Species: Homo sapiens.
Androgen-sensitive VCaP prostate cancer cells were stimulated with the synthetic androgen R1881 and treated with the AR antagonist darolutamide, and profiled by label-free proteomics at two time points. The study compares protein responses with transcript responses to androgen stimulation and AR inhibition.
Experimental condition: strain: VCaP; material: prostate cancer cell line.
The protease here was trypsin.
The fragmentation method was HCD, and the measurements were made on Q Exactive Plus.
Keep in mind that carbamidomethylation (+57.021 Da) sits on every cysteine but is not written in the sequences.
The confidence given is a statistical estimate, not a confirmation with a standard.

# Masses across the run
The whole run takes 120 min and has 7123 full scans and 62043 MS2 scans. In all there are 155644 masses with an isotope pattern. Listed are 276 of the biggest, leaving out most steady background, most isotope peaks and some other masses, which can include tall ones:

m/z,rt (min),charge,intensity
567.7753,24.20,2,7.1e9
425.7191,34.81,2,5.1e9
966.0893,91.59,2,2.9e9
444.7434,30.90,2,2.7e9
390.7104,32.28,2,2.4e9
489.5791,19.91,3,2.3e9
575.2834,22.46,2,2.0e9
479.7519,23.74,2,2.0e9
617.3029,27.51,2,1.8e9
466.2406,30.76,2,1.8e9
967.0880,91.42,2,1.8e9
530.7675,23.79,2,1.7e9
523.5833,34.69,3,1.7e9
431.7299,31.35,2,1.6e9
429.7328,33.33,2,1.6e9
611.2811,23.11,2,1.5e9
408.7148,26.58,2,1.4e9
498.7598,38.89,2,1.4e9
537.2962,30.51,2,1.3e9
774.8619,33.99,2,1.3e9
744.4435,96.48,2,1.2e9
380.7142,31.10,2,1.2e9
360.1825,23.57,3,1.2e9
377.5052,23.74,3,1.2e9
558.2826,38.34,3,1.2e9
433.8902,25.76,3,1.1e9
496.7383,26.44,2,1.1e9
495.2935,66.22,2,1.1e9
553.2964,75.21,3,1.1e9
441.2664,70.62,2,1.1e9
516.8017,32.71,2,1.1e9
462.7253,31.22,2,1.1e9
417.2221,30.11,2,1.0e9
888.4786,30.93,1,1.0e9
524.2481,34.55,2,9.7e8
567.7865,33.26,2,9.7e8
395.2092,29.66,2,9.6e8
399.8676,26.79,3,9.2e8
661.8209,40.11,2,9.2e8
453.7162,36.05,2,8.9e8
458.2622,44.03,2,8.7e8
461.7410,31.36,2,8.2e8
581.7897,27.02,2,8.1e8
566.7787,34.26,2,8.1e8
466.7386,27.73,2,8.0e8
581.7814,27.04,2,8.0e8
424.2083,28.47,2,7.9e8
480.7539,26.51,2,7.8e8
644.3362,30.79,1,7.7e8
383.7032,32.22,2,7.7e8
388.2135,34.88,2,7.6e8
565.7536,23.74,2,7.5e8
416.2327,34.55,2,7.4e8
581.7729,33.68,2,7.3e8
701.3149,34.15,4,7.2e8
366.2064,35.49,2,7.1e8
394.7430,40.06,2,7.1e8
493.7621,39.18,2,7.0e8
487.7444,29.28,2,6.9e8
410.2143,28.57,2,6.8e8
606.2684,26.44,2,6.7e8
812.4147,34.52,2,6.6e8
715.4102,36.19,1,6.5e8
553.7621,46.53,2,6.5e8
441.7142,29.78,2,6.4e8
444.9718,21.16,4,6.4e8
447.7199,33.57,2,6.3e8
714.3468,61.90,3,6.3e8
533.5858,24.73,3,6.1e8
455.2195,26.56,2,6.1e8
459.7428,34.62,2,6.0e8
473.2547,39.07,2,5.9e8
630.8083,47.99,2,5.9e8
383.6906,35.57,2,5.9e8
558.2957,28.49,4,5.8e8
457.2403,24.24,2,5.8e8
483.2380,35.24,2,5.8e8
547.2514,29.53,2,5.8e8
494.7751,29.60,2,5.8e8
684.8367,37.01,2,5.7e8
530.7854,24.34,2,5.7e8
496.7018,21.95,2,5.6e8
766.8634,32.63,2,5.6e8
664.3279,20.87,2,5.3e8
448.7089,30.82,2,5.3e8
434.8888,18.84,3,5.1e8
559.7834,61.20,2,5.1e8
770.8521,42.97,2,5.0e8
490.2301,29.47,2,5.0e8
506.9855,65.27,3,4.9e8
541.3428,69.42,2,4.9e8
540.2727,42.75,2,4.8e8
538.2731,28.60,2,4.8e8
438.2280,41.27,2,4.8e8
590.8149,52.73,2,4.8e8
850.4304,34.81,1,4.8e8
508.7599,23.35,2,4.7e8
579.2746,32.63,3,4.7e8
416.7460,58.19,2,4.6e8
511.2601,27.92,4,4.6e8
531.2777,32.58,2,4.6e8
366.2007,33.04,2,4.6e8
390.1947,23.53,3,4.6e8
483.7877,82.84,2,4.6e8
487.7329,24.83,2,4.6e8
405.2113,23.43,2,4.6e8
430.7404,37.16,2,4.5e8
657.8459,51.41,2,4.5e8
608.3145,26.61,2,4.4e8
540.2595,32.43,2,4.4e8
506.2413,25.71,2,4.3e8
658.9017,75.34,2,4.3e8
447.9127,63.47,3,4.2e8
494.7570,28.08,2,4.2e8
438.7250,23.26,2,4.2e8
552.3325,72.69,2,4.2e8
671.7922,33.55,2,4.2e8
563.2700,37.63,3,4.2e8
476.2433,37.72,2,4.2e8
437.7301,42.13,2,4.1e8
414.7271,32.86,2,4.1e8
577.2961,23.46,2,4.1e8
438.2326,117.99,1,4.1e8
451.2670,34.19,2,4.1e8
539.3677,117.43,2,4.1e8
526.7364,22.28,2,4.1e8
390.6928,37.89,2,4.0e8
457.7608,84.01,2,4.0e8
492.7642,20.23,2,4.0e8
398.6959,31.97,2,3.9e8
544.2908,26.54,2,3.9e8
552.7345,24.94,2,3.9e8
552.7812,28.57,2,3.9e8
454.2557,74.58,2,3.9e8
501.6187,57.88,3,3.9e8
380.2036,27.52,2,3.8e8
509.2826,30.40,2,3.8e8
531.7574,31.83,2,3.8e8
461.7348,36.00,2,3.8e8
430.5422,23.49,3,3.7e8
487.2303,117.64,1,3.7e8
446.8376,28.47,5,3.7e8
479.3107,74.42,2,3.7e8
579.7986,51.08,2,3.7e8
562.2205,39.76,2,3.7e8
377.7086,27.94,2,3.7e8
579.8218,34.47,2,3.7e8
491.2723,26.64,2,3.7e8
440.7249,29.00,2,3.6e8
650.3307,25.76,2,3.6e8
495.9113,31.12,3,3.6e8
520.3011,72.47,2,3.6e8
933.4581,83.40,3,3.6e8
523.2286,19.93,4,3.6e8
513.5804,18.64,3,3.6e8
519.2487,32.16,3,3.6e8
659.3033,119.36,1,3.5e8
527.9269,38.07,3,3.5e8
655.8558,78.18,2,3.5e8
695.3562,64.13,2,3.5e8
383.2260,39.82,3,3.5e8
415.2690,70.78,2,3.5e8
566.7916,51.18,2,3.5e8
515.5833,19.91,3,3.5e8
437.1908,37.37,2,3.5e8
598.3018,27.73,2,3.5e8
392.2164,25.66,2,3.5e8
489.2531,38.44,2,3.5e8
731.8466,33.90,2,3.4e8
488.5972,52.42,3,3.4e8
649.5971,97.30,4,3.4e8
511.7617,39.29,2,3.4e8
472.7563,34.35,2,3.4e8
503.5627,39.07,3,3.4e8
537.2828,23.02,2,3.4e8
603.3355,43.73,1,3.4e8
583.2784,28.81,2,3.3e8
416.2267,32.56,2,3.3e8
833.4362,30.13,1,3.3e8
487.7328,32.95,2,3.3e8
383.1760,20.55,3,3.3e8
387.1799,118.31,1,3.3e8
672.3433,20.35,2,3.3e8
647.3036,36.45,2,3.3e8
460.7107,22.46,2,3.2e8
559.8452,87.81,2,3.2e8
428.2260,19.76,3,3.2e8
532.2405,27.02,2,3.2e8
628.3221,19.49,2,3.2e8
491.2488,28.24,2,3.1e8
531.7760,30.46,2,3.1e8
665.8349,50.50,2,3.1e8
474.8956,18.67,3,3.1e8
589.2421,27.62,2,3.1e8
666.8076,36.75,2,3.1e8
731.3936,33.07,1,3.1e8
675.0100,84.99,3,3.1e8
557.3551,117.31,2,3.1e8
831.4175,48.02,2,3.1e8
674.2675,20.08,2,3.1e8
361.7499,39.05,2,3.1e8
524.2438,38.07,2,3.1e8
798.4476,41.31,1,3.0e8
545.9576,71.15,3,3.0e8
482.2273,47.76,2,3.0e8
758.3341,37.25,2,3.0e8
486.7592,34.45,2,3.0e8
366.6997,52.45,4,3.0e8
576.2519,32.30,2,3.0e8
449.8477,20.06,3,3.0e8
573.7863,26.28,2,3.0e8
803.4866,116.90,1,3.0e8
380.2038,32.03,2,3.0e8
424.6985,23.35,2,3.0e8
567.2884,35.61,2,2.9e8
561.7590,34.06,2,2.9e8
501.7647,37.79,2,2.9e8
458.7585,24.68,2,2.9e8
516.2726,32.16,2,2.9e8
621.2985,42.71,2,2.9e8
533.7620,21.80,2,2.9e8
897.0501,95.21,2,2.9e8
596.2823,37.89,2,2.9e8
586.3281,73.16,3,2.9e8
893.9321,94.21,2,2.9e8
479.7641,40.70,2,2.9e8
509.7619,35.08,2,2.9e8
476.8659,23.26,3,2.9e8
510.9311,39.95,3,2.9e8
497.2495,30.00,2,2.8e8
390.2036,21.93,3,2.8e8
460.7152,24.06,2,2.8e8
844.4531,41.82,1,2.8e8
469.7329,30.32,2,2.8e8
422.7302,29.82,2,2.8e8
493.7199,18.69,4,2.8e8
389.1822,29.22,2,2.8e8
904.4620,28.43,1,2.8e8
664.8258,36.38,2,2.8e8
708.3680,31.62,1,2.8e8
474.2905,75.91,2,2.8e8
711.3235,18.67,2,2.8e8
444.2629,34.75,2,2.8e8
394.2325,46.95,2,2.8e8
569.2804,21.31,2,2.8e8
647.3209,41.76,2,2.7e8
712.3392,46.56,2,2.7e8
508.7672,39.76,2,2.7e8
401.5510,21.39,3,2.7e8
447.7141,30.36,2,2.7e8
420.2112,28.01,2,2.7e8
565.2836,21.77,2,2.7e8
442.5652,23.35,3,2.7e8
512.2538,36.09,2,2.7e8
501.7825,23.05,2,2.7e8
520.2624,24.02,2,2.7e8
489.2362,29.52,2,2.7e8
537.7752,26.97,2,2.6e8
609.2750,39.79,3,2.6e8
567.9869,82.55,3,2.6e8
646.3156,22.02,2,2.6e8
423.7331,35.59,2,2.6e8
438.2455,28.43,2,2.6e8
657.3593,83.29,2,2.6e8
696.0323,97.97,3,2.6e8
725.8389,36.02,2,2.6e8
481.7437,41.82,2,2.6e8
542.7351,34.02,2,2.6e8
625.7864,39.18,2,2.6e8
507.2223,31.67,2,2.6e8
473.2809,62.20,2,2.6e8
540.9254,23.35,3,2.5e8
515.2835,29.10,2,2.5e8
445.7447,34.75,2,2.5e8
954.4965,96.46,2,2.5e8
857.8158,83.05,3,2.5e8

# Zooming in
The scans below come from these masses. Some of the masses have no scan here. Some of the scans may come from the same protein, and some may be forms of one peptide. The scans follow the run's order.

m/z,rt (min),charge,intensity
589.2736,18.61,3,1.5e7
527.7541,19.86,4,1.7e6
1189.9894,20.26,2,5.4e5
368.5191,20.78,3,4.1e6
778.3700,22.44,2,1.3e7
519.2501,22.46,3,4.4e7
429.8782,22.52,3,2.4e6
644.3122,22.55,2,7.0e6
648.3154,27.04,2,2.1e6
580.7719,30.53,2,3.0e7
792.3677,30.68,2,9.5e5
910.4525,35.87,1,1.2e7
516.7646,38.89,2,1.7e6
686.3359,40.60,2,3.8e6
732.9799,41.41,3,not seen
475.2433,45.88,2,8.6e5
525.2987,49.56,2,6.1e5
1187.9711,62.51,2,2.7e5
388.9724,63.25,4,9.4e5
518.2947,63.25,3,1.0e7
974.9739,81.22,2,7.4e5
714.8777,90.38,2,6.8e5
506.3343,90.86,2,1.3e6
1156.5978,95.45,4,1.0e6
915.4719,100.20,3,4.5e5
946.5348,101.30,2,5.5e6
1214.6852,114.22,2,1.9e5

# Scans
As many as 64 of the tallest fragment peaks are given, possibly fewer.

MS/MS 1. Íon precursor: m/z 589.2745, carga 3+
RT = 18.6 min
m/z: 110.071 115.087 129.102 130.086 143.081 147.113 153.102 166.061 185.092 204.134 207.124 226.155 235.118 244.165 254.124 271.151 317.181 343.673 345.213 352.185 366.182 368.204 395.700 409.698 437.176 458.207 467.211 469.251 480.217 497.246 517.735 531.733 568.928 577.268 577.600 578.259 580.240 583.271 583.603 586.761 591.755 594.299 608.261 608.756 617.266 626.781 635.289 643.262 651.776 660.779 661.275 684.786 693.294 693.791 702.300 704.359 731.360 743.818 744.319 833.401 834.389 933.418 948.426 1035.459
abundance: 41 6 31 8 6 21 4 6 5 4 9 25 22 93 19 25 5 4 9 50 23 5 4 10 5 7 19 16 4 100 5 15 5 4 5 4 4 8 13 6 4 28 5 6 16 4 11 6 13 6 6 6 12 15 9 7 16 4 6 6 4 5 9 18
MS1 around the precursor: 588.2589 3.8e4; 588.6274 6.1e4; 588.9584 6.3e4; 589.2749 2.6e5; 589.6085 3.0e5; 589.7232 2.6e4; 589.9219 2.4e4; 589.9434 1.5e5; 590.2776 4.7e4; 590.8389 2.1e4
Putative peptide: NRPEPHSDENGSTTPK
Certainty: almost certain
Protein: CCAAT/enhancer-binding protein zeta (CEBPZ, Q03701)
Peak identities: 497.246 -> b4 | 244.165 -> y2 | 110.071 -> imm. H | 129.102 -> y1-H2O | 594.299 -> b5 | 226.155 -> y2-H2O | 271.151 -> b2 | 366.182 -> b6(2+) | 235.118 -> int. PH | 147.113 -> y1 | 254.124 -> b2-NH3 | 467.211 -> b8(2+) | 1035.459 -> y10 | 731.360 -> b6 | 617.266 -> b11(2+) | 469.251 -> a4 | 531.733 -> b9(2+) | 583.603 -> precursor-NH3(3+) | 651.776 -> b12-H2O(2+) | 635.289 -> y12(2+) | 409.698 -> b7(2+) | 702.300 -> b13-H2O(2+) | 948.426 -> y9 | 345.213 -> y3 | 207.124 -> int. PH-CO | 583.271 -> precursor-H2O(3+) | 130.086 -> y1-NH3 | 704.359 -> y7 | 458.207 -> b8-H2O(2+) | 586.761 -> y11(2+) | 661.275 -> b12(2+) 13C | 660.779 -> b12(2+) | 608.756 -> b11-NH3(2+) | 833.401 -> y8 | 608.261 -> b11-H2O(2+) | 933.418 -> b8 | 437.176 -> int. PHSD | 368.204 -> b3 | 577.268 -> b5-NH3 | 480.217 -> b4-NH3 | 580.240 -> b10-NH3(2+) | 626.781 -> y12-NH3(2+) | 343.673 -> y7-H2O(2+)

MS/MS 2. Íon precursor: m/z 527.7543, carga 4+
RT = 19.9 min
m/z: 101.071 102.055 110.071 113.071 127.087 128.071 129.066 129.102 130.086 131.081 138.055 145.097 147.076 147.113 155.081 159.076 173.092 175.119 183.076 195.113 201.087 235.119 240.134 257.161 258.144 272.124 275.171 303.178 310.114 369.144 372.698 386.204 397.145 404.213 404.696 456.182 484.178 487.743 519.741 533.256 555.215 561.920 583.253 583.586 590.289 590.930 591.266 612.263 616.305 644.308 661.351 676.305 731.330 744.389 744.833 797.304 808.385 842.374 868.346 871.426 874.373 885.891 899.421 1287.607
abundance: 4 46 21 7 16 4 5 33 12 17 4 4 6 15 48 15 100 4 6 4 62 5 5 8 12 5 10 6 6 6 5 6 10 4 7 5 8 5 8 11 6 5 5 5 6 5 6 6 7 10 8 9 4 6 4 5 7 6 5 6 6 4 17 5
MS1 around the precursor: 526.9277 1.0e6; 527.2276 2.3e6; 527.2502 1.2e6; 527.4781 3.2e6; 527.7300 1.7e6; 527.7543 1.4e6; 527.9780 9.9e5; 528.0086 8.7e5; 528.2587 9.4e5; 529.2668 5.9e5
Putative peptide: QQHPSKPQQDAEAASAEQR picked at isotope +2
Certainty: less likely
Protein: Mastermind-like protein 3 (MAML3, Q96JK9), if the peptide is right
Peak identities: 102.055 -> imm. E | 110.071 -> imm. H | 644.308 -> y6-NH3 | 808.385 -> y15(2+) | 590.289 -> y5 | 303.178 -> y2 | 175.119 -> y1 | 101.071 -> a1

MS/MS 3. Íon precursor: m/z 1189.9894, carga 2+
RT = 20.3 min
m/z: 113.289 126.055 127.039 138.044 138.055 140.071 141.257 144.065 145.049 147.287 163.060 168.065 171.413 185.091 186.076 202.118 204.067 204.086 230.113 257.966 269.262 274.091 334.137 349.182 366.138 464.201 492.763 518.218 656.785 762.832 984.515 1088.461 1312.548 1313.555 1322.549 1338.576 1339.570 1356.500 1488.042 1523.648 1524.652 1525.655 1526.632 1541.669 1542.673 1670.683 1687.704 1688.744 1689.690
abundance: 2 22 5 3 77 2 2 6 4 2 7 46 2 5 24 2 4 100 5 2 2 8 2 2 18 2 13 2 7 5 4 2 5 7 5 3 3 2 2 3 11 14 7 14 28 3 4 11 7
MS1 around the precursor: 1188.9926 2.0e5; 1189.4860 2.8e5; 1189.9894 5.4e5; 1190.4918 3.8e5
Putative peptide: no reliable match

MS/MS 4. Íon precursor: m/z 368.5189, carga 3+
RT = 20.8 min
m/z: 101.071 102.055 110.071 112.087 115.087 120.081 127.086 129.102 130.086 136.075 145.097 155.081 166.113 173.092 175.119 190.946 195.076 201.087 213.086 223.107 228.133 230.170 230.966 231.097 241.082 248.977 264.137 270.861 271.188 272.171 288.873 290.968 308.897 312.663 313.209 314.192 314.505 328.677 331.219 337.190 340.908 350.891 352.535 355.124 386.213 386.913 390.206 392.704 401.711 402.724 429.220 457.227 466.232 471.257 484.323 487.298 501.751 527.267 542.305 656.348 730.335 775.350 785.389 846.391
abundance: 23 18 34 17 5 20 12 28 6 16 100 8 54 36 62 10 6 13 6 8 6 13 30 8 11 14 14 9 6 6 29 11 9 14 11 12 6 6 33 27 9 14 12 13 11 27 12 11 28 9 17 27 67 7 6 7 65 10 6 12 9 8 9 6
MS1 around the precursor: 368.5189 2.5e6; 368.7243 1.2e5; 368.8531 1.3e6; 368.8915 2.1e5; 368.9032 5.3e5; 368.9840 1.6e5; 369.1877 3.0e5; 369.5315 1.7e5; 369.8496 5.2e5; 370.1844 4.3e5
Putative peptide: TAEENLDRR
Certainty: almost certain
Protein: Glycerol-3-phosphate dehydrogenase, mitochondrial (GPD2, P43304)
Peak identities: 145.097 -> a2 | 466.232 -> y7(2+) | 501.751 -> y8(2+) | 175.119 -> y1 | 166.113 -> y2(2+) | 173.092 -> b2 | 331.219 -> y2 | 401.711 -> y6(2+) | 337.190 -> y5(2+) | 457.227 -> y7-H2O(2+) | 102.055 -> imm. E | 429.220 -> y3-NH3 | 112.087 -> imm. R-NH3 | 201.087 -> int. AE | 314.192 -> y2-NH3 | 656.348 -> y5-NH3 | 392.704 -> y6-H2O(2+) | 313.209 -> y2-H2O | 785.389 -> y6-NH3 | 155.081 -> b2-H2O | 328.677 -> y5-NH3(2+) | 542.305 -> y4-NH3 | 228.133 -> int. NL

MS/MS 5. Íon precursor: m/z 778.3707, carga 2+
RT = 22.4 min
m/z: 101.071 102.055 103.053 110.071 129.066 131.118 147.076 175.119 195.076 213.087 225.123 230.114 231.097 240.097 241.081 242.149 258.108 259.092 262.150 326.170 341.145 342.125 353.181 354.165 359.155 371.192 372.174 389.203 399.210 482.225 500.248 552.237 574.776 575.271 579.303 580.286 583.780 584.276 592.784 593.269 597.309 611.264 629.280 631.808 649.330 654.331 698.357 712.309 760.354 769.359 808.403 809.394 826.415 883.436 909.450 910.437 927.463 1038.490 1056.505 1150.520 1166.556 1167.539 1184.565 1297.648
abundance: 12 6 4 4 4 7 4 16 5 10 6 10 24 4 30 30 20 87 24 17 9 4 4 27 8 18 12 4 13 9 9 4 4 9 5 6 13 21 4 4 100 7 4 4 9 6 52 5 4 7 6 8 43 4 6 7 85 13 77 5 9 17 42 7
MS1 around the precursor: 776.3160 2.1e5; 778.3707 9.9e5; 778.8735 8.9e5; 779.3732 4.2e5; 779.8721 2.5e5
Putative peptide: EEIQETQTPTHSR
Certainty: almost certain
Protein: MKI67 FHA domain-interacting nucleolar phosphoprotein (NIFK, Q9BYG3)
Peak identities: 597.309 -> y5 | 259.092 -> b2 | 927.463 -> y8 | 698.357 -> y6 | 826.415 -> y7 | 1184.565 -> y10 | 241.081 -> b2-H2O | 242.149 -> int. IQ | 354.165 -> b3-H2O | 262.150 -> y2 | 231.097 -> a2 | 584.276 -> y10-NH3(2+) | 258.108 -> int. QE | 371.192 -> int. EIQ | 1167.539 -> y10-NH3 | 175.119 -> y1 | 399.210 -> y3 | 583.780 -> y10-H2O(2+) | 101.071 -> imm. Q | 372.174 -> b3 | 230.114 -> int. TQ | 1166.556 -> y10-H2O | 341.145 -> int. QET-H2O | 649.330 -> y11(2+) | 482.225 -> b4-H2O | 809.394 -> y7-NH3 | 359.155 -> int. QET | 611.264 -> b5-H2O | 1297.648 -> y11 | 910.437 -> y8-NH3 | 769.359 -> precursor-H2O(2+) | 580.286 -> y5-NH3 | 808.403 -> y7-H2O | 909.450 -> y8-H2O | 102.055 -> a1 | 579.303 -> y5-H2O | 712.309 -> b6-H2O | 592.784 -> y10(2+) | 240.097 -> int. QE-H2O | 629.280 -> b5 | 353.181 -> int. EIQ-H2O | 110.071 -> imm. H

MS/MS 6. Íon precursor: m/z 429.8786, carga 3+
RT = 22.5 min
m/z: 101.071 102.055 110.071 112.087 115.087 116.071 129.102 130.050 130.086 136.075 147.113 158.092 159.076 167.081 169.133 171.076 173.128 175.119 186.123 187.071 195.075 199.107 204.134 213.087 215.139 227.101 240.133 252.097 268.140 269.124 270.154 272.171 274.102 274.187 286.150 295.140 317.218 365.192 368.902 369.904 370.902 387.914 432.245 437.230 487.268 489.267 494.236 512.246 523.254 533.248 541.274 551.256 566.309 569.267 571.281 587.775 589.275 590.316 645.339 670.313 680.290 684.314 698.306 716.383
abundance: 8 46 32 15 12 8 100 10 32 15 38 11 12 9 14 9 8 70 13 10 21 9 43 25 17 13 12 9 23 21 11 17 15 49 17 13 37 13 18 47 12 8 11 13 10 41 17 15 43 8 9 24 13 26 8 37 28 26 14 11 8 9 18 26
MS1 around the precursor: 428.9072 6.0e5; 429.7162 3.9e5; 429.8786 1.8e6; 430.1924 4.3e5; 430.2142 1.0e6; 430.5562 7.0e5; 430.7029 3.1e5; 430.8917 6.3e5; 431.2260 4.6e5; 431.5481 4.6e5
Putative peptide: ERPEGETGDLGK
Certainty: almost certain
Protein: Chromodomain-helicase-DNA-binding protein 3 (CHD3, Q12873)
Peak identities: 129.102 -> y1-H2O | 102.055 -> a1 | 204.134 -> y2 | 489.267 -> y5 | 147.113 -> y1 | 317.218 -> y3 | 130.086 -> y1-NH3 | 590.316 -> y6 | 569.267 -> b5 | 551.256 -> b5-H2O | 268.140 -> b2-H2O | 269.124 -> b2-NH3 | 698.306 -> b6 | 494.236 -> b4-H2O | 286.150 -> b2 | 112.087 -> imm. R-NH3 | 512.246 -> b4 | 274.102 -> int. TGD | 186.123 -> y2-H2O | 365.192 -> b3-H2O | 670.313 -> a6 | 432.245 -> y4 | 541.274 -> a5 | 571.281 -> y11-NH3(2+)

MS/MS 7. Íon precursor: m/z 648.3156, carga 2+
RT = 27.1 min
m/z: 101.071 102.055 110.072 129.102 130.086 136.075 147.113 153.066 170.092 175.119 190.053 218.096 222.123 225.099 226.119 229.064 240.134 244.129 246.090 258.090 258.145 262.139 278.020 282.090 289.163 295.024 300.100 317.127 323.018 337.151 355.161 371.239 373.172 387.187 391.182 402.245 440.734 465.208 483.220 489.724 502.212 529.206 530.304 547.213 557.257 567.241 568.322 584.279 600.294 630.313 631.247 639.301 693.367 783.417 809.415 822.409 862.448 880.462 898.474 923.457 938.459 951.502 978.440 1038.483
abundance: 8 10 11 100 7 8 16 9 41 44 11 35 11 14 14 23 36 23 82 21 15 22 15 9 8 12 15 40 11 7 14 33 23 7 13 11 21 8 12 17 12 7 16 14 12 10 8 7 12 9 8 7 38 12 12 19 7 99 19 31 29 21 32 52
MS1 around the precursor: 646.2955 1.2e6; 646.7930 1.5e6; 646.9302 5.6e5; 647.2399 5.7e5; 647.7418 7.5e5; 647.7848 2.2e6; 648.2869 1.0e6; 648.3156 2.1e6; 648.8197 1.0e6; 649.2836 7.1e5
Putative peptide: EKDTEYQLNR
Certainty: almost certain
Protein: TBC domain-containing protein kinase-like protein (TBCK, Q8TEA7)
Peak identities: 1038.483 -> y8 | 175.119 -> y1 | 693.367 -> y5 | 240.134 -> b2-H2O | 923.457 -> y7 | 373.172 -> b3 | 822.409 -> y6 | 530.304 -> y4 | 258.145 -> b2 | 355.161 -> b3-H2O | 402.245 -> y3 | 102.055 -> a1 | 136.075 -> imm. Y | 289.163 -> y2 | 101.071 -> imm. Q

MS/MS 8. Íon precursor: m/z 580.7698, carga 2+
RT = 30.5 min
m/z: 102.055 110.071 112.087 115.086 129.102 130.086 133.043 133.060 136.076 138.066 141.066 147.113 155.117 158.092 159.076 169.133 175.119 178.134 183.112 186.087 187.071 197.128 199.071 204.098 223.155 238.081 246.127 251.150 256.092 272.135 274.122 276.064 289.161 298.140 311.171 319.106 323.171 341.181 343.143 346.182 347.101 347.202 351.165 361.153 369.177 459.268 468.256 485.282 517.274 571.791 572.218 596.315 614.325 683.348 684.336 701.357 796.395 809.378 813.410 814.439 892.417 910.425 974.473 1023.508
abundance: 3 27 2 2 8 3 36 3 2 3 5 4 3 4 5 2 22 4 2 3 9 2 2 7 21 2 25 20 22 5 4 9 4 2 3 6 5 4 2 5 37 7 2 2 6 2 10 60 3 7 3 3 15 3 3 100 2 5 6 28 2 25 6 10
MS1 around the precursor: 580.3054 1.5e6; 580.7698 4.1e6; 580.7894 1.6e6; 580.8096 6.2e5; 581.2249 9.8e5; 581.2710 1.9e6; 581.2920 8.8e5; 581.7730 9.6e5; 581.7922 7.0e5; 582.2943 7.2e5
Putative peptide: ADCISEPVNR
Certainty: almost certain
Protein: Glycerol-3-phosphate dehydrogenase, mitochondrial (GPD2, P43304)
Peak identities: 701.357 -> y6 | 485.282 -> y4 | 347.101 -> b3 | 133.043 -> imm. C(cam) | 814.439 -> y7 | 246.127 -> int. CI-CO | 175.119 -> y1 | 614.325 -> y5 | 468.256 -> y4-NH3 | 187.071 -> b2 | 276.064 -> int. DC | 319.106 -> a3 | 974.473 -> y8 | 159.076 -> a2 | 272.135 -> y2-NH3 | 274.122 -> int. CI | 158.092 -> y1-NH3 | 289.161 -> y2 | 684.336 -> y6-NH3 | 683.348 -> y6-H2O | 102.055 -> imm. E | 596.315 -> y5-H2O | 311.171 -> int. PVN | 361.153 -> int. CIS | 197.128 -> int. PV | 343.143 -> int. CIS-H2O | 169.133 -> int. PV-CO | 112.087 -> imm. R-NH3

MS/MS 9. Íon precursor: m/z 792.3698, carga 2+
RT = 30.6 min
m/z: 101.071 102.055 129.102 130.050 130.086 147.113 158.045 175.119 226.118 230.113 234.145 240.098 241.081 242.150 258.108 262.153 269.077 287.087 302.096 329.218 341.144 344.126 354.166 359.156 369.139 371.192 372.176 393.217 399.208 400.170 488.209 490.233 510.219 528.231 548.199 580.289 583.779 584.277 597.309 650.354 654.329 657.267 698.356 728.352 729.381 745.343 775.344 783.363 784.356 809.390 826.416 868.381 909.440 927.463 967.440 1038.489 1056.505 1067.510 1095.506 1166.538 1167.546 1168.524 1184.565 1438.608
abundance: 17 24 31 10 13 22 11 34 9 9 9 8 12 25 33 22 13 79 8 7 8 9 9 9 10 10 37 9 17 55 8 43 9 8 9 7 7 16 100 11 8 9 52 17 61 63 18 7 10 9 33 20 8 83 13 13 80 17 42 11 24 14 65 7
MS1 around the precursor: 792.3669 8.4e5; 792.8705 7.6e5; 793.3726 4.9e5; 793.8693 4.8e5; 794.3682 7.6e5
Compared with scan 5, this peptide measures about 28.00 Da heavier. Shared peaks include scan 5's y1, y2, y3, y5, y6, y7, y8 and y10. Moved by the same mass: scan 5's b2 to 287.087, b3 to 400.170, b5 to 657.267.
Putative peptide: [Formyl]-EEIQETQTPTHSR
Certainty: highly likely
Protein: MKI67 FHA domain-interacting nucleolar phosphoprotein (NIFK, Q9BYG3)
Peak identities: 597.309 -> y5 | 927.463 -> y8 | 1056.505 -> y9 | 287.087 -> b2 | 1184.565 -> y10 | 400.170 -> b3 | 698.356 -> y6 | 372.176 -> a3 | 175.119 -> y1 | 258.108 -> int. QE | 826.416 -> y7 | 242.150 -> int. IQ | 1167.546 -> y10-NH3 | 102.055 -> imm. E | 262.153 -> y2 | 399.208 -> y3 | 101.071 -> imm. Q | 584.277 -> y10-NH3(2+) | 1038.489 -> y9-H2O | 269.077 -> b2-H2O | 158.045 -> b1 | 371.192 -> int. EIQ | 130.050 -> a1 | 230.113 -> int. TQ | 657.267 -> b5 | 359.156 -> int. QET | 809.390 -> y7-NH3 | 510.219 -> b4-H2O | 528.231 -> b4 | 341.144 -> int. QET-H2O | 240.098 -> int. QE-H2O | 783.363 -> precursor-H2O(2+) | 583.779 -> y10-H2O(2+)

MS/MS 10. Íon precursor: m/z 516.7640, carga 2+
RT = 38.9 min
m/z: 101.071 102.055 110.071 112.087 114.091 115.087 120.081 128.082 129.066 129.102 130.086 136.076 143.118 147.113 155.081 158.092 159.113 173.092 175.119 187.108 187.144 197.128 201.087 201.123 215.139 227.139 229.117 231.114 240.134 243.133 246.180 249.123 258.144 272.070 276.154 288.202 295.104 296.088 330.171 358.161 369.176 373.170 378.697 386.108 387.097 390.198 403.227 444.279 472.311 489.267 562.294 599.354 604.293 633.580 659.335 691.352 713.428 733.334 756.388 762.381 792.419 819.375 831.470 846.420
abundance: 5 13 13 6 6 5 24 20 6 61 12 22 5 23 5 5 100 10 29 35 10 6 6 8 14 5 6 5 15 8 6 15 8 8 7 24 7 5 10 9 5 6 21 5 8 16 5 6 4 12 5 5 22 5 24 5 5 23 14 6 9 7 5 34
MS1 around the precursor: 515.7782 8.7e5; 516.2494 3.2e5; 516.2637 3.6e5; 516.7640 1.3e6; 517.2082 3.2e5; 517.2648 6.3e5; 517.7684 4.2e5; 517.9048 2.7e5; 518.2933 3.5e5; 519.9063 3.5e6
Putative peptide: SVLEDVNEK
Certainty: almost certain
Protein: Chromodomain Y-like protein 2 (CDYL2, Q8N8U2)
Peak identities: 159.113 -> a2 | 129.102 -> y1-H2O | 187.108 -> b2 | 846.420 -> y7 | 733.334 -> y6 | 147.113 -> y1 | 604.293 -> y5 | 390.198 -> y3 | 102.055 -> imm. E | 489.267 -> y4 | 130.086 -> y1-NH3 | 358.161 -> int. LED | 258.144 -> y2-H2O | 276.154 -> y2 | 373.170 -> y3-NH3

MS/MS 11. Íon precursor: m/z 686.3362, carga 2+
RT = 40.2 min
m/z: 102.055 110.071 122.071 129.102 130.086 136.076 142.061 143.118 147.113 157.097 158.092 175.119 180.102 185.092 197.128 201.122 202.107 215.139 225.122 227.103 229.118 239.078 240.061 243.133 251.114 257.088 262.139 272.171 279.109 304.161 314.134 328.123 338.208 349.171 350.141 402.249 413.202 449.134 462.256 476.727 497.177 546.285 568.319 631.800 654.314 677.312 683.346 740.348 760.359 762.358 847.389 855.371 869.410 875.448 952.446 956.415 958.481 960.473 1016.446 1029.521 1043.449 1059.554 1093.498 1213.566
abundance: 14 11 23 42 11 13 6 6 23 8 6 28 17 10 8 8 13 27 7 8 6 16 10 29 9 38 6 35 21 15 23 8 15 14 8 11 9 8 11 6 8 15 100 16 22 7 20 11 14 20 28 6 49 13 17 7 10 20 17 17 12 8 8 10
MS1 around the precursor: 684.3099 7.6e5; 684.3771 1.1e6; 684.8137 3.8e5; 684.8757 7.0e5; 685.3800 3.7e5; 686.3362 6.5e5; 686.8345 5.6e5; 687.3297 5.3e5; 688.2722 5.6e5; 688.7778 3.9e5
Putative peptide: ELIM[Oxidation]GEDPAQPR
Certainty: almost certain
Protein: Chromodomain-helicase-DNA-binding protein 3 (CHD3, Q12873)
Peak identities: 568.319 -> y5 | 869.410 -> y8 | 272.171 -> y2 | 243.133 -> b2 | 175.119 -> y1 | 215.139 -> a2 | 683.346 -> y6 | 952.446 -> y9-CH4SO | 1016.446 -> y9 | 338.208 -> b3-H2O | 102.055 -> a1 | 740.348 -> b7-CH4SO | 449.134 -> int. M[Oxidation]GED | 225.122 -> b2-H2O | 158.092 -> y1-NH3

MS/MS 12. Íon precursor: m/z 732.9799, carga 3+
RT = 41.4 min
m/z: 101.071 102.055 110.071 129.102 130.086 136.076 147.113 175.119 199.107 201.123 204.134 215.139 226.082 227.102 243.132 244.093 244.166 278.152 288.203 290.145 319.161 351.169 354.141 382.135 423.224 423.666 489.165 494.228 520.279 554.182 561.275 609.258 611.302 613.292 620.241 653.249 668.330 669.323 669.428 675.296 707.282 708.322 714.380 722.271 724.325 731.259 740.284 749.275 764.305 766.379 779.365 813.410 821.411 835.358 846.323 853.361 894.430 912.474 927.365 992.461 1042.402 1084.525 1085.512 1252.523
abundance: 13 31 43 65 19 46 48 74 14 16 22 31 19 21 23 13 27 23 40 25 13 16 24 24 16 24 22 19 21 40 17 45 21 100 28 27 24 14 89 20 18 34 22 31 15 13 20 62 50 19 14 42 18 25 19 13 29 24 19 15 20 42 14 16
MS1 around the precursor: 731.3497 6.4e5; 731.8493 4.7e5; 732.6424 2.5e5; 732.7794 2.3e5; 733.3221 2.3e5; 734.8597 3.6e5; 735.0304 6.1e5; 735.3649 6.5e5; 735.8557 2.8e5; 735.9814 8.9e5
Putative peptide: KNDM[Oxidation]DEPPPLDYGSGEDDGK picked at isotope +2
Certainty: almost certain
Protein: Chromodomain-helicase-DNA-binding protein 3 (CHD3, Q12873)
Peak identities: 129.102 -> y1-H2O | 749.275 -> b6 | 764.305 -> y8 | 147.113 -> y1 | 136.076 -> imm. Y | 102.055 -> imm. E | 620.241 -> b5 | 354.141 -> y7(2+) | 423.666 -> b7(2+) | 489.165 -> int. M[Oxidation]DEP | 204.134 -> y2 | 520.279 -> int. PPPLD | 675.296 -> y13(2+) | 1042.402 -> y10 | 927.365 -> y9 | 130.086 -> y1-NH3 | 846.323 -> b7 | 707.282 -> y7 | 1252.523 -> y12 | 423.224 -> int. PPLD | 731.259 -> b6-H2O | 319.161 -> y3

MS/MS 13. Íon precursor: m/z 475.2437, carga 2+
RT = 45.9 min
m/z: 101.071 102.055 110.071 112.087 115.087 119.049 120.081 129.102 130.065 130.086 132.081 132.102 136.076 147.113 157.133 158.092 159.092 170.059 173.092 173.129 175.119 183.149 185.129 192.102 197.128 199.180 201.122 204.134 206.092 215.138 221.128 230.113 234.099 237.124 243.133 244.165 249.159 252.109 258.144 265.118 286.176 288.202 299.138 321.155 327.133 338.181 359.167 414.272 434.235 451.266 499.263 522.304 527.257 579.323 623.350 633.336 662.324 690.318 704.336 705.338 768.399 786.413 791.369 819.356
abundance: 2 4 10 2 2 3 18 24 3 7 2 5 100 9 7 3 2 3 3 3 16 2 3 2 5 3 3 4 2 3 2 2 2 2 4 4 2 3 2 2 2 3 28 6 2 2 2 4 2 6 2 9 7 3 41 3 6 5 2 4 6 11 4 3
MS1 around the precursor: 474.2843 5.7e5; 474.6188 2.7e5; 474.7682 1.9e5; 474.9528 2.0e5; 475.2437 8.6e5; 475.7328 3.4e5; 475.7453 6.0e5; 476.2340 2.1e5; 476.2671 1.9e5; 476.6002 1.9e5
Putative peptide: YYTALYR
Certainty: almost certain
Protein: CCAAT/enhancer-binding protein zeta (CEBPZ, Q03701)
Peak identities: 136.076 -> imm. Y | 623.350 -> y5 | 299.138 -> a2 | 175.119 -> y1 | 786.413 -> y6 | 522.304 -> y4 | 157.133 -> int. AL-CO | 451.266 -> y3 | 321.155 -> y2-NH3 | 768.399 -> y6-H2O | 158.092 -> y1-NH3 | 185.129 -> int. AL | 173.092 -> int. TA | 338.181 -> y2 | 434.235 -> y3-NH3 | 286.176 -> int. TAL | 327.133 -> b2 | 112.087 -> imm. R-NH3 | 265.118 -> int. YT | 237.124 -> int. YT-CO

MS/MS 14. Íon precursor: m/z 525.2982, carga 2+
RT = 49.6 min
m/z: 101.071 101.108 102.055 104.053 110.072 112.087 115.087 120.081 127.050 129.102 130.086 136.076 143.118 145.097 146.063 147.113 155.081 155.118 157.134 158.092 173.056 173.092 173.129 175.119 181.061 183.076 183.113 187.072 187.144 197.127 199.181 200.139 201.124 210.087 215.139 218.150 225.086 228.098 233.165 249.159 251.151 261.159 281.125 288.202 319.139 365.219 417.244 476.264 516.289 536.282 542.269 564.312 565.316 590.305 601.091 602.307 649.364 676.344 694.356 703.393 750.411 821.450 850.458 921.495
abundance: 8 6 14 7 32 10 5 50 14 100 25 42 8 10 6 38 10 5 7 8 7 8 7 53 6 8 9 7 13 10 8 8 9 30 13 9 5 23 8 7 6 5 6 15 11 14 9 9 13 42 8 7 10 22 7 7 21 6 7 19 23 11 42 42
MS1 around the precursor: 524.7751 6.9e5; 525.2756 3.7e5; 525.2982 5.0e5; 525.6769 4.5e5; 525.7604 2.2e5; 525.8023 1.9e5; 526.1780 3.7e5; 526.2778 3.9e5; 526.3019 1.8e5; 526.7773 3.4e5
Putative peptide: KAFLNAVMR
Certainty: almost certain
Protein: Chromodomain-helicase-DNA-binding protein 3 (CHD3, Q12873)
Peak identities: 175.119 -> y1 | 120.081 -> imm. F | 921.495 -> y8 | 850.458 -> y7 | 590.305 -> y5 | 703.393 -> y6 | 516.289 -> precursor-H2O(2+) | 112.087 -> imm. R-NH3 | 476.264 -> y4 | 183.113 -> b2-NH3 | 200.139 -> b2 | 158.092 -> y1-NH3 | 104.053 -> imm. M | 101.108 -> a1

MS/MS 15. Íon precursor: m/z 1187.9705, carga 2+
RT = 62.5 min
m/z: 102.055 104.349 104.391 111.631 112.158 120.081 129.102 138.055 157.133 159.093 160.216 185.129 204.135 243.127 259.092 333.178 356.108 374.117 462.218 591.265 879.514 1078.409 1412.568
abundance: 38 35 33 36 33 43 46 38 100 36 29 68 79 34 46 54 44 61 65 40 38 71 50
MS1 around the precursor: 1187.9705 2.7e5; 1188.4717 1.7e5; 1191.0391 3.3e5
Putative peptide: ALEEDEEM[Oxidation]WFNEDEEEEGK picked at isotope +1
Certainty: highly likely
Protein: Serine/threonine-protein phosphatase 4 regulatory subunit 3B (PPP4R3B, Q5MIZ7)
Peak identities: 157.133 -> a2 | 204.135 -> y2 | 1078.409 -> y9 | 185.129 -> b2 | 462.218 -> y4 | 374.117 -> int. EED | 333.178 -> y3 | 259.092 -> int. EE | 129.102 -> y1-H2O | 356.108 -> int. EED-H2O | 120.081 -> imm. F | 591.265 -> y5 | 102.055 -> imm. E | 159.093 -> imm. W

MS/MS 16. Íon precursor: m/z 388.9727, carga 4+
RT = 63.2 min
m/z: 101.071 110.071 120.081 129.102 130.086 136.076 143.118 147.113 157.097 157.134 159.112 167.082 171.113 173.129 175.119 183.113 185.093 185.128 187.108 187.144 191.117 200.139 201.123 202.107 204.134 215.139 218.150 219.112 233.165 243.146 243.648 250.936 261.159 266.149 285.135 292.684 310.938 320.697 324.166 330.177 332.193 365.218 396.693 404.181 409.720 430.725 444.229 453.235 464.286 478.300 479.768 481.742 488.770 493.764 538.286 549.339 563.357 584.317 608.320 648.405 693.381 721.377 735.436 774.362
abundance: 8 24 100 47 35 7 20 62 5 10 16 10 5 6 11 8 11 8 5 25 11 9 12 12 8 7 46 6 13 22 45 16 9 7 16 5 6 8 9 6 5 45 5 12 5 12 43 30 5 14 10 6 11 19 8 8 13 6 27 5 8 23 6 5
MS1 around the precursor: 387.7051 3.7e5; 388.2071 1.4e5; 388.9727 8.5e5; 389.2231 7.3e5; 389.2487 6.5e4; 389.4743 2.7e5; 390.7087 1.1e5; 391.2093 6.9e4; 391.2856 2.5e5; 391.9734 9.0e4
Putative peptide: LSVHFHPSVALFAK
Certainty: almost certain
Protein: CCAAT/enhancer-binding protein zeta (CEBPZ, Q03701)
Peak identities: 120.081 -> imm. F | 147.113 -> y1 | 129.102 -> y1-H2O | 218.150 -> y2 | 365.218 -> y3 | 444.229 -> b8-H2O(2+) | 130.086 -> y1-NH3 | 453.235 -> b8(2+) | 110.071 -> imm. H | 721.377 -> b6 | 143.118 -> int. VA-CO | 493.764 -> b9-H2O(2+) | 159.112 -> int. SV-CO | 285.135 -> int. HF | 478.300 -> y4 | 233.165 -> int. LF-CO | 201.123 -> b2 | 185.093 -> int. PS | 191.117 -> int. FA-CO | 157.134 -> int. AL-CO | 167.082 -> int. PS-H2O | 200.139 -> y2-H2O | 324.166 -> int. SVH | 261.159 -> int. LF | 549.339 -> y5 | 183.113 -> y3(2+) | 538.286 -> b10(2+) | 185.128 -> int. AL | 693.381 -> a6 | 584.317 -> b5 | 735.436 -> y7 | 173.129 -> a2 | 219.112 -> int. FA | 332.193 -> int. ALF | 157.097 -> int. PS-CO | 187.108 -> int. SV | 409.720 -> b7(2+) | 648.405 -> y6 | 171.113 -> int. VA

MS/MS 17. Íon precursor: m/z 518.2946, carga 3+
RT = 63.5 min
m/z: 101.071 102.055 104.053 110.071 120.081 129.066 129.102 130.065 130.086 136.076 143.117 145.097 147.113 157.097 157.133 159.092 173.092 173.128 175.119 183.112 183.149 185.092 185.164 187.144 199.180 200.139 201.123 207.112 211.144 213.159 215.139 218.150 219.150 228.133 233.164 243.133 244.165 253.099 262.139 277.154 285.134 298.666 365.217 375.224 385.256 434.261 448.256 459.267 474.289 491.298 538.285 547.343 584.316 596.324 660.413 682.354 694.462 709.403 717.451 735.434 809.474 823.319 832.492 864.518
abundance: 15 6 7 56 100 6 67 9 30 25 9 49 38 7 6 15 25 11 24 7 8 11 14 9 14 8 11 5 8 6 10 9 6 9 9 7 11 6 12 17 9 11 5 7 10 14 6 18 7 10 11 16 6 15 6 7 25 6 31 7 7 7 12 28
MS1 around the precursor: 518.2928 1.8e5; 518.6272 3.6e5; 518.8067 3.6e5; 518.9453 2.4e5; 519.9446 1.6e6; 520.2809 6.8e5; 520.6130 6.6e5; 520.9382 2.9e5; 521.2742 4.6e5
The same neutral mass as scan 16, at another charge and at about the same time. Recurring here: that scan's b2, b5, b10(2+), y1, y2, y3, y3(2+) and y7.
Putative peptide: LSVHFHPSVALFAK
Certainty: almost certain
Protein: CCAAT/enhancer-binding protein zeta (CEBPZ, Q03701)
Peak identities: 120.081 -> imm. F | 129.102 -> y1-H2O | 110.071 -> imm. H | 147.113 -> y1 | 130.086 -> y1-NH3 | 832.492 -> y8 | 173.128 -> a2 | 201.123 -> b2 | 538.285 -> b10(2+) | 218.150 -> y2 | 200.139 -> y2-H2O | 735.434 -> y7 | 183.112 -> y3(2+) | 584.316 -> b5 | 365.217 -> y3

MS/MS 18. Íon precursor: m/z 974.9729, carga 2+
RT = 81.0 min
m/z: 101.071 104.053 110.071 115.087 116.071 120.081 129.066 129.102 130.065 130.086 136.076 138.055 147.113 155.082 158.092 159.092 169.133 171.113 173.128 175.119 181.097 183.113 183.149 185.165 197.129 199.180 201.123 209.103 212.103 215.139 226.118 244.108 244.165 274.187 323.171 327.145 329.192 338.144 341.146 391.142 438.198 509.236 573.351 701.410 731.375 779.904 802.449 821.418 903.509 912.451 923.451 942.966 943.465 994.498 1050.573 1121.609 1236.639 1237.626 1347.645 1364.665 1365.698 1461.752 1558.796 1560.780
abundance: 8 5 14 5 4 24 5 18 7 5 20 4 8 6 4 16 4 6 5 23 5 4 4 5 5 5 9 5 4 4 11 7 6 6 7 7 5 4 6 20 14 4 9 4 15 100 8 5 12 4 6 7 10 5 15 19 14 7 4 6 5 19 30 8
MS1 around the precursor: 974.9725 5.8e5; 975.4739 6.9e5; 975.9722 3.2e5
Putative peptide: WGM[Oxidation]PPQDAFTTQWLVR
Certainty: almost certain
Protein: Chromodomain-helicase-DNA-binding protein 3 (CHD3, Q12873)
Peak identities: 779.904 -> y13(2+) | 1558.796 -> y13 | 120.081 -> imm. F | 175.119 -> y1 | 391.142 -> b3 | 1461.752 -> y12 | 1121.609 -> y9 | 159.092 -> imm. W | 731.375 -> y12(2+) | 1050.573 -> y8 | 1236.639 -> y10 | 438.198 -> int. PPQD | 903.509 -> y7 | 226.118 -> int. PQ | 573.351 -> y4 | 101.071 -> imm. Q | 802.449 -> y6 | 327.145 -> b3-CH4SO | 323.171 -> int. PPQ | 244.108 -> b2 | 341.146 -> int. PQD | 274.187 -> y2 | 104.053 -> imm. M | 509.236 -> int. PPQDA | 158.092 -> y1-NH3 | 701.410 -> y5

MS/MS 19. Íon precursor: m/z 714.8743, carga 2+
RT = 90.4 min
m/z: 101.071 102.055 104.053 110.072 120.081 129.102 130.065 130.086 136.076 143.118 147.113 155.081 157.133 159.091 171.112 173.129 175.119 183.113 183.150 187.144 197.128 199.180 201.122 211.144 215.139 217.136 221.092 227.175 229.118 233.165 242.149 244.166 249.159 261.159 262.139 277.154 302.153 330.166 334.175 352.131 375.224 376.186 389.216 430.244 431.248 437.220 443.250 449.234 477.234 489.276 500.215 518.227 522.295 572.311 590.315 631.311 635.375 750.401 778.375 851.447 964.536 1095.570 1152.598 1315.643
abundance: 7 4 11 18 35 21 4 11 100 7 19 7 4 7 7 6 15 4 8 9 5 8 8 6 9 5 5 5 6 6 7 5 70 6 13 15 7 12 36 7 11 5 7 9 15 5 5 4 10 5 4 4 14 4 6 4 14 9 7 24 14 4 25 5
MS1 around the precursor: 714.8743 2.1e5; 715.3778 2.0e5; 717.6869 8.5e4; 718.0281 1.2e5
Putative peptide: LYGMITDLFIDK
Certainty: almost certain
Protein: BBSome complex member BBS7 (BBS7, Q8IWZ6)
Peak identities: 136.076 -> imm. Y | 249.159 -> a2 | 334.175 -> b3 | 120.081 -> imm. F | 1152.598 -> y10 | 851.447 -> y7 | 129.102 -> y1-H2O | 147.113 -> y1 | 277.154 -> b2 | 964.536 -> y8 | 522.295 -> y4 | 635.375 -> y5 | 262.139 -> y2 | 330.166 -> int. ITD | 104.053 -> imm. M | 375.224 -> y3 | 130.086 -> y1-NH3 | 477.234 -> int. TDLF | 750.401 -> y6 | 215.139 -> int. IT | 187.144 -> int. IT-CO | 201.122 -> int. DL-CO | 302.153 -> int. GMI | 352.131 -> int. YGM | 233.165 -> int. LF-CO | 229.118 -> int. DL | 261.159 -> int. LF | 221.092 -> int. YG | 197.128 -> int. IT-H2O | 443.250 -> int. ITDL | 376.186 -> int. DLF | 1315.643 -> y11 | 1095.570 -> y9

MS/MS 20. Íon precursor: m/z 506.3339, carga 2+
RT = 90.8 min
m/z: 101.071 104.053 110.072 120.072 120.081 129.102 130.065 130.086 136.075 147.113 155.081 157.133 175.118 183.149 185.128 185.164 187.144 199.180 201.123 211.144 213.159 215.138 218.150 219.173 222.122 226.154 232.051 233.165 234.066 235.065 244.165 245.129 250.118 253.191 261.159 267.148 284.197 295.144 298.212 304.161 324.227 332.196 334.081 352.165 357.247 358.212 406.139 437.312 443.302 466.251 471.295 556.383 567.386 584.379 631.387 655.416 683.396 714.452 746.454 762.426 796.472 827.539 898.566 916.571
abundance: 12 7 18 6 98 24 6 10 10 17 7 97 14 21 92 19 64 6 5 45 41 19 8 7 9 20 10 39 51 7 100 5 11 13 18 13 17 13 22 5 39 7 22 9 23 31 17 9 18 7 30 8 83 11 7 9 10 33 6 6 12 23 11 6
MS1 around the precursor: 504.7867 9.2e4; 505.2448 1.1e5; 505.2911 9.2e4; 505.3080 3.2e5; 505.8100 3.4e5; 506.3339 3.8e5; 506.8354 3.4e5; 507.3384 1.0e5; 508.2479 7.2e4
Putative peptide: LALFPLLPK
Certainty: almost certain
Protein: E3 SUMO-protein ligase ZBED1 (ZBED1, O96006)
Peak identities: 244.165 -> y2 | 120.081 -> imm. F | 157.133 -> a2 | 185.128 -> b2 | 567.386 -> y5 | 211.144 -> int. PL | 324.227 -> int. PLL | 233.165 -> int. LF-CO | 714.452 -> y6 | 358.212 -> int. LFP | 471.295 -> int. LFPL | 129.102 -> y1-H2O | 827.539 -> y7 | 357.247 -> y3 | 298.212 -> b3 | 183.149 -> int. PL-CO | 226.154 -> y2-H2O | 261.159 -> int. LF | 284.197 -> y5(2+) | 147.113 -> y1 | 898.566 -> y8 | 130.086 -> y1-NH3 | 655.416 -> b6 | 332.196 -> int. ALF | 245.129 -> int. FP

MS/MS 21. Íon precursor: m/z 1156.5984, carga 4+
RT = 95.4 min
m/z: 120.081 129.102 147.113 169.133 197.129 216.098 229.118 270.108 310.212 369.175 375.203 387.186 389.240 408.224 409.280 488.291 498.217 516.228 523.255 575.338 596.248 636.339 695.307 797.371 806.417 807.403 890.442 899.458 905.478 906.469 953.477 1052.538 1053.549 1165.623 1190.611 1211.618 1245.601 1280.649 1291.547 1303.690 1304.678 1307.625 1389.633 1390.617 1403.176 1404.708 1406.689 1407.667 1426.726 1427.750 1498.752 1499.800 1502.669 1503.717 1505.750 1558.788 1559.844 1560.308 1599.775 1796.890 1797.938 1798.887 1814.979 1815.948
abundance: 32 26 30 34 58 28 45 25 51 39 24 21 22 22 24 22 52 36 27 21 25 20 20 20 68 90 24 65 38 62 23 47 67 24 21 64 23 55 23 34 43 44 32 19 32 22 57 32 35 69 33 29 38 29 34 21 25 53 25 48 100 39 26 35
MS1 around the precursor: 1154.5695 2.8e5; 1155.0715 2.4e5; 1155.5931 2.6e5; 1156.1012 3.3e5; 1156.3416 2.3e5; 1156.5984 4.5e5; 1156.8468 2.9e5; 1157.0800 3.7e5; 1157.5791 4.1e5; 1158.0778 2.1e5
Putative peptide: not identified

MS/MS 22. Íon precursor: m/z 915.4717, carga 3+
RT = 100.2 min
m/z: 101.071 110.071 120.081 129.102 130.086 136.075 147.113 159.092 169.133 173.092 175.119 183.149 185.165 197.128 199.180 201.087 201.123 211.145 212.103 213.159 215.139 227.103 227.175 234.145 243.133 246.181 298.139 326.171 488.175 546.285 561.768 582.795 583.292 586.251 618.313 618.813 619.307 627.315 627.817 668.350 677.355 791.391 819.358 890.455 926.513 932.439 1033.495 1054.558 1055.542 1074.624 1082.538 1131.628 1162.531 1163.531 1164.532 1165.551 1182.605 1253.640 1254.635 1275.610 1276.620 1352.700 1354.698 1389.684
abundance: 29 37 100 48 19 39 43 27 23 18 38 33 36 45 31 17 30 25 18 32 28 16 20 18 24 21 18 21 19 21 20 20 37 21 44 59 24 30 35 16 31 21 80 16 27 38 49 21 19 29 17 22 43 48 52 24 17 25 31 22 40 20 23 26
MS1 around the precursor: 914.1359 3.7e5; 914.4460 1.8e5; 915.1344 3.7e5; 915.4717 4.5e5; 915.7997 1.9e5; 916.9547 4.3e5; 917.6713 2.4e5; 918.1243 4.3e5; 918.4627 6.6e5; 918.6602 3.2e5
Putative peptide: no reliable match

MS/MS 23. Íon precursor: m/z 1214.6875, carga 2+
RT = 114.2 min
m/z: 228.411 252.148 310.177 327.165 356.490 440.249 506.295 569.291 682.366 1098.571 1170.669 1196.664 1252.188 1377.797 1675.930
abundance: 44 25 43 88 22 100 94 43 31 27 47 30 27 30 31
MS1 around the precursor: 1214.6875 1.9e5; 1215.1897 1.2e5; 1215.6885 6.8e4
Putative peptide: [Formyl]-ANLLEIAPHLSAPLPIMLPVYK
Certainty: about even
Protein: Glycerol-3-phosphate dehydrogenase, mitochondrial (GPD2, P43304), if the peptide is right
Peak identities: 440.249 -> b4 | 506.295 -> y4 | 327.165 -> b3 | 569.291 -> b5 | 310.177 -> y2

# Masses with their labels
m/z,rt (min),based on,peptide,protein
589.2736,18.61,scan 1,NRPEPHSDENGSTTPK,CEBPZ
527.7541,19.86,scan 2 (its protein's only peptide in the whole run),QQHPSKPQQDAEAASAEQR picked at isotope +2 (only a guess),"MAML3, if the peptide is right (rests on one peptide)"
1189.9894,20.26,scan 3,unknown,-
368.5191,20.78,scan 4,TAEENLDRR,GPD2
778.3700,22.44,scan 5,EEIQETQTPTHSR,NIFK
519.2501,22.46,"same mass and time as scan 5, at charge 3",EEIQETQTPTHSR,NIFK
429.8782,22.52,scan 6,ERPEGETGDLGK,CHD3
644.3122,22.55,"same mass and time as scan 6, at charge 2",ERPEGETGDLGK,CHD3
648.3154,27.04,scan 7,EKDTEYQLNR,TBCK
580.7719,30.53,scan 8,ADCISEPVNR,GPD2
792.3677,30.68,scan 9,[Formyl]-EEIQETQTPTHSR,NIFK
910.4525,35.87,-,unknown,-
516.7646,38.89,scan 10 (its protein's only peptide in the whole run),SVLEDVNEK,CDYL2 (rests on one peptide)
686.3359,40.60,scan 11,ELIM[Oxidation]GEDPAQPR,CHD3
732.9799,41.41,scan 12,KNDM[Oxidation]DEPPPLDYGSGEDDGK picked at isotope +2,CHD3
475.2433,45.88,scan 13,YYTALYR,CEBPZ
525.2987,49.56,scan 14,KAFLNAVMR,CHD3
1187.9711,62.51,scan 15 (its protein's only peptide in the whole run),ALEEDEEM[Oxidation]WFNEDEEEEGK picked at isotope +1,PPP4R3B (rests on one peptide)
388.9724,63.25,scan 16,LSVHFHPSVALFAK,CEBPZ
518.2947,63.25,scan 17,LSVHFHPSVALFAK,CEBPZ
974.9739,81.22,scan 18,WGM[Oxidation]PPQDAFTTQWLVR,CHD3
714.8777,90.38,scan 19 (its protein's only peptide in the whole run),LYGMITDLFIDK,BBS7 (rests on one peptide)
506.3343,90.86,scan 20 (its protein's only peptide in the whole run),LALFPLLPK,ZBED1 (rests on one peptide)
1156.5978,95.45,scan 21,unknown,-
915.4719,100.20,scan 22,unknown,-
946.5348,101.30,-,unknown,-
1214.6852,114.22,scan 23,[Formyl]-ANLLEIAPHLSAPLPIMLPVYK (only a guess),"GPD2, if the peptide is right"

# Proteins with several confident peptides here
- Scans 1, 13, 16 and 17: 3 peptides of CCAAT/enhancer-binding protein zeta (CEBPZ, Q03701). These scans cover residues 143-158, 544-550 and 719-732 of its 1054 residues.
- Scans 4 and 8: 2 peptides of Glycerol-3-phosphate dehydrogenase, mitochondrial (GPD2, P43304). These scans cover residues 43-52 and 707-715 of its 727 residues. Scan 23 may belong here too.
- Scans 6, 11, 12, 14 and 18: 5 peptides of Chromodomain-helicase-DNA-binding protein 3 (CHD3, Q12873). These scans cover residues 584-603, 685-696, 1418-1442 and 1663-1674 of its 2000 residues.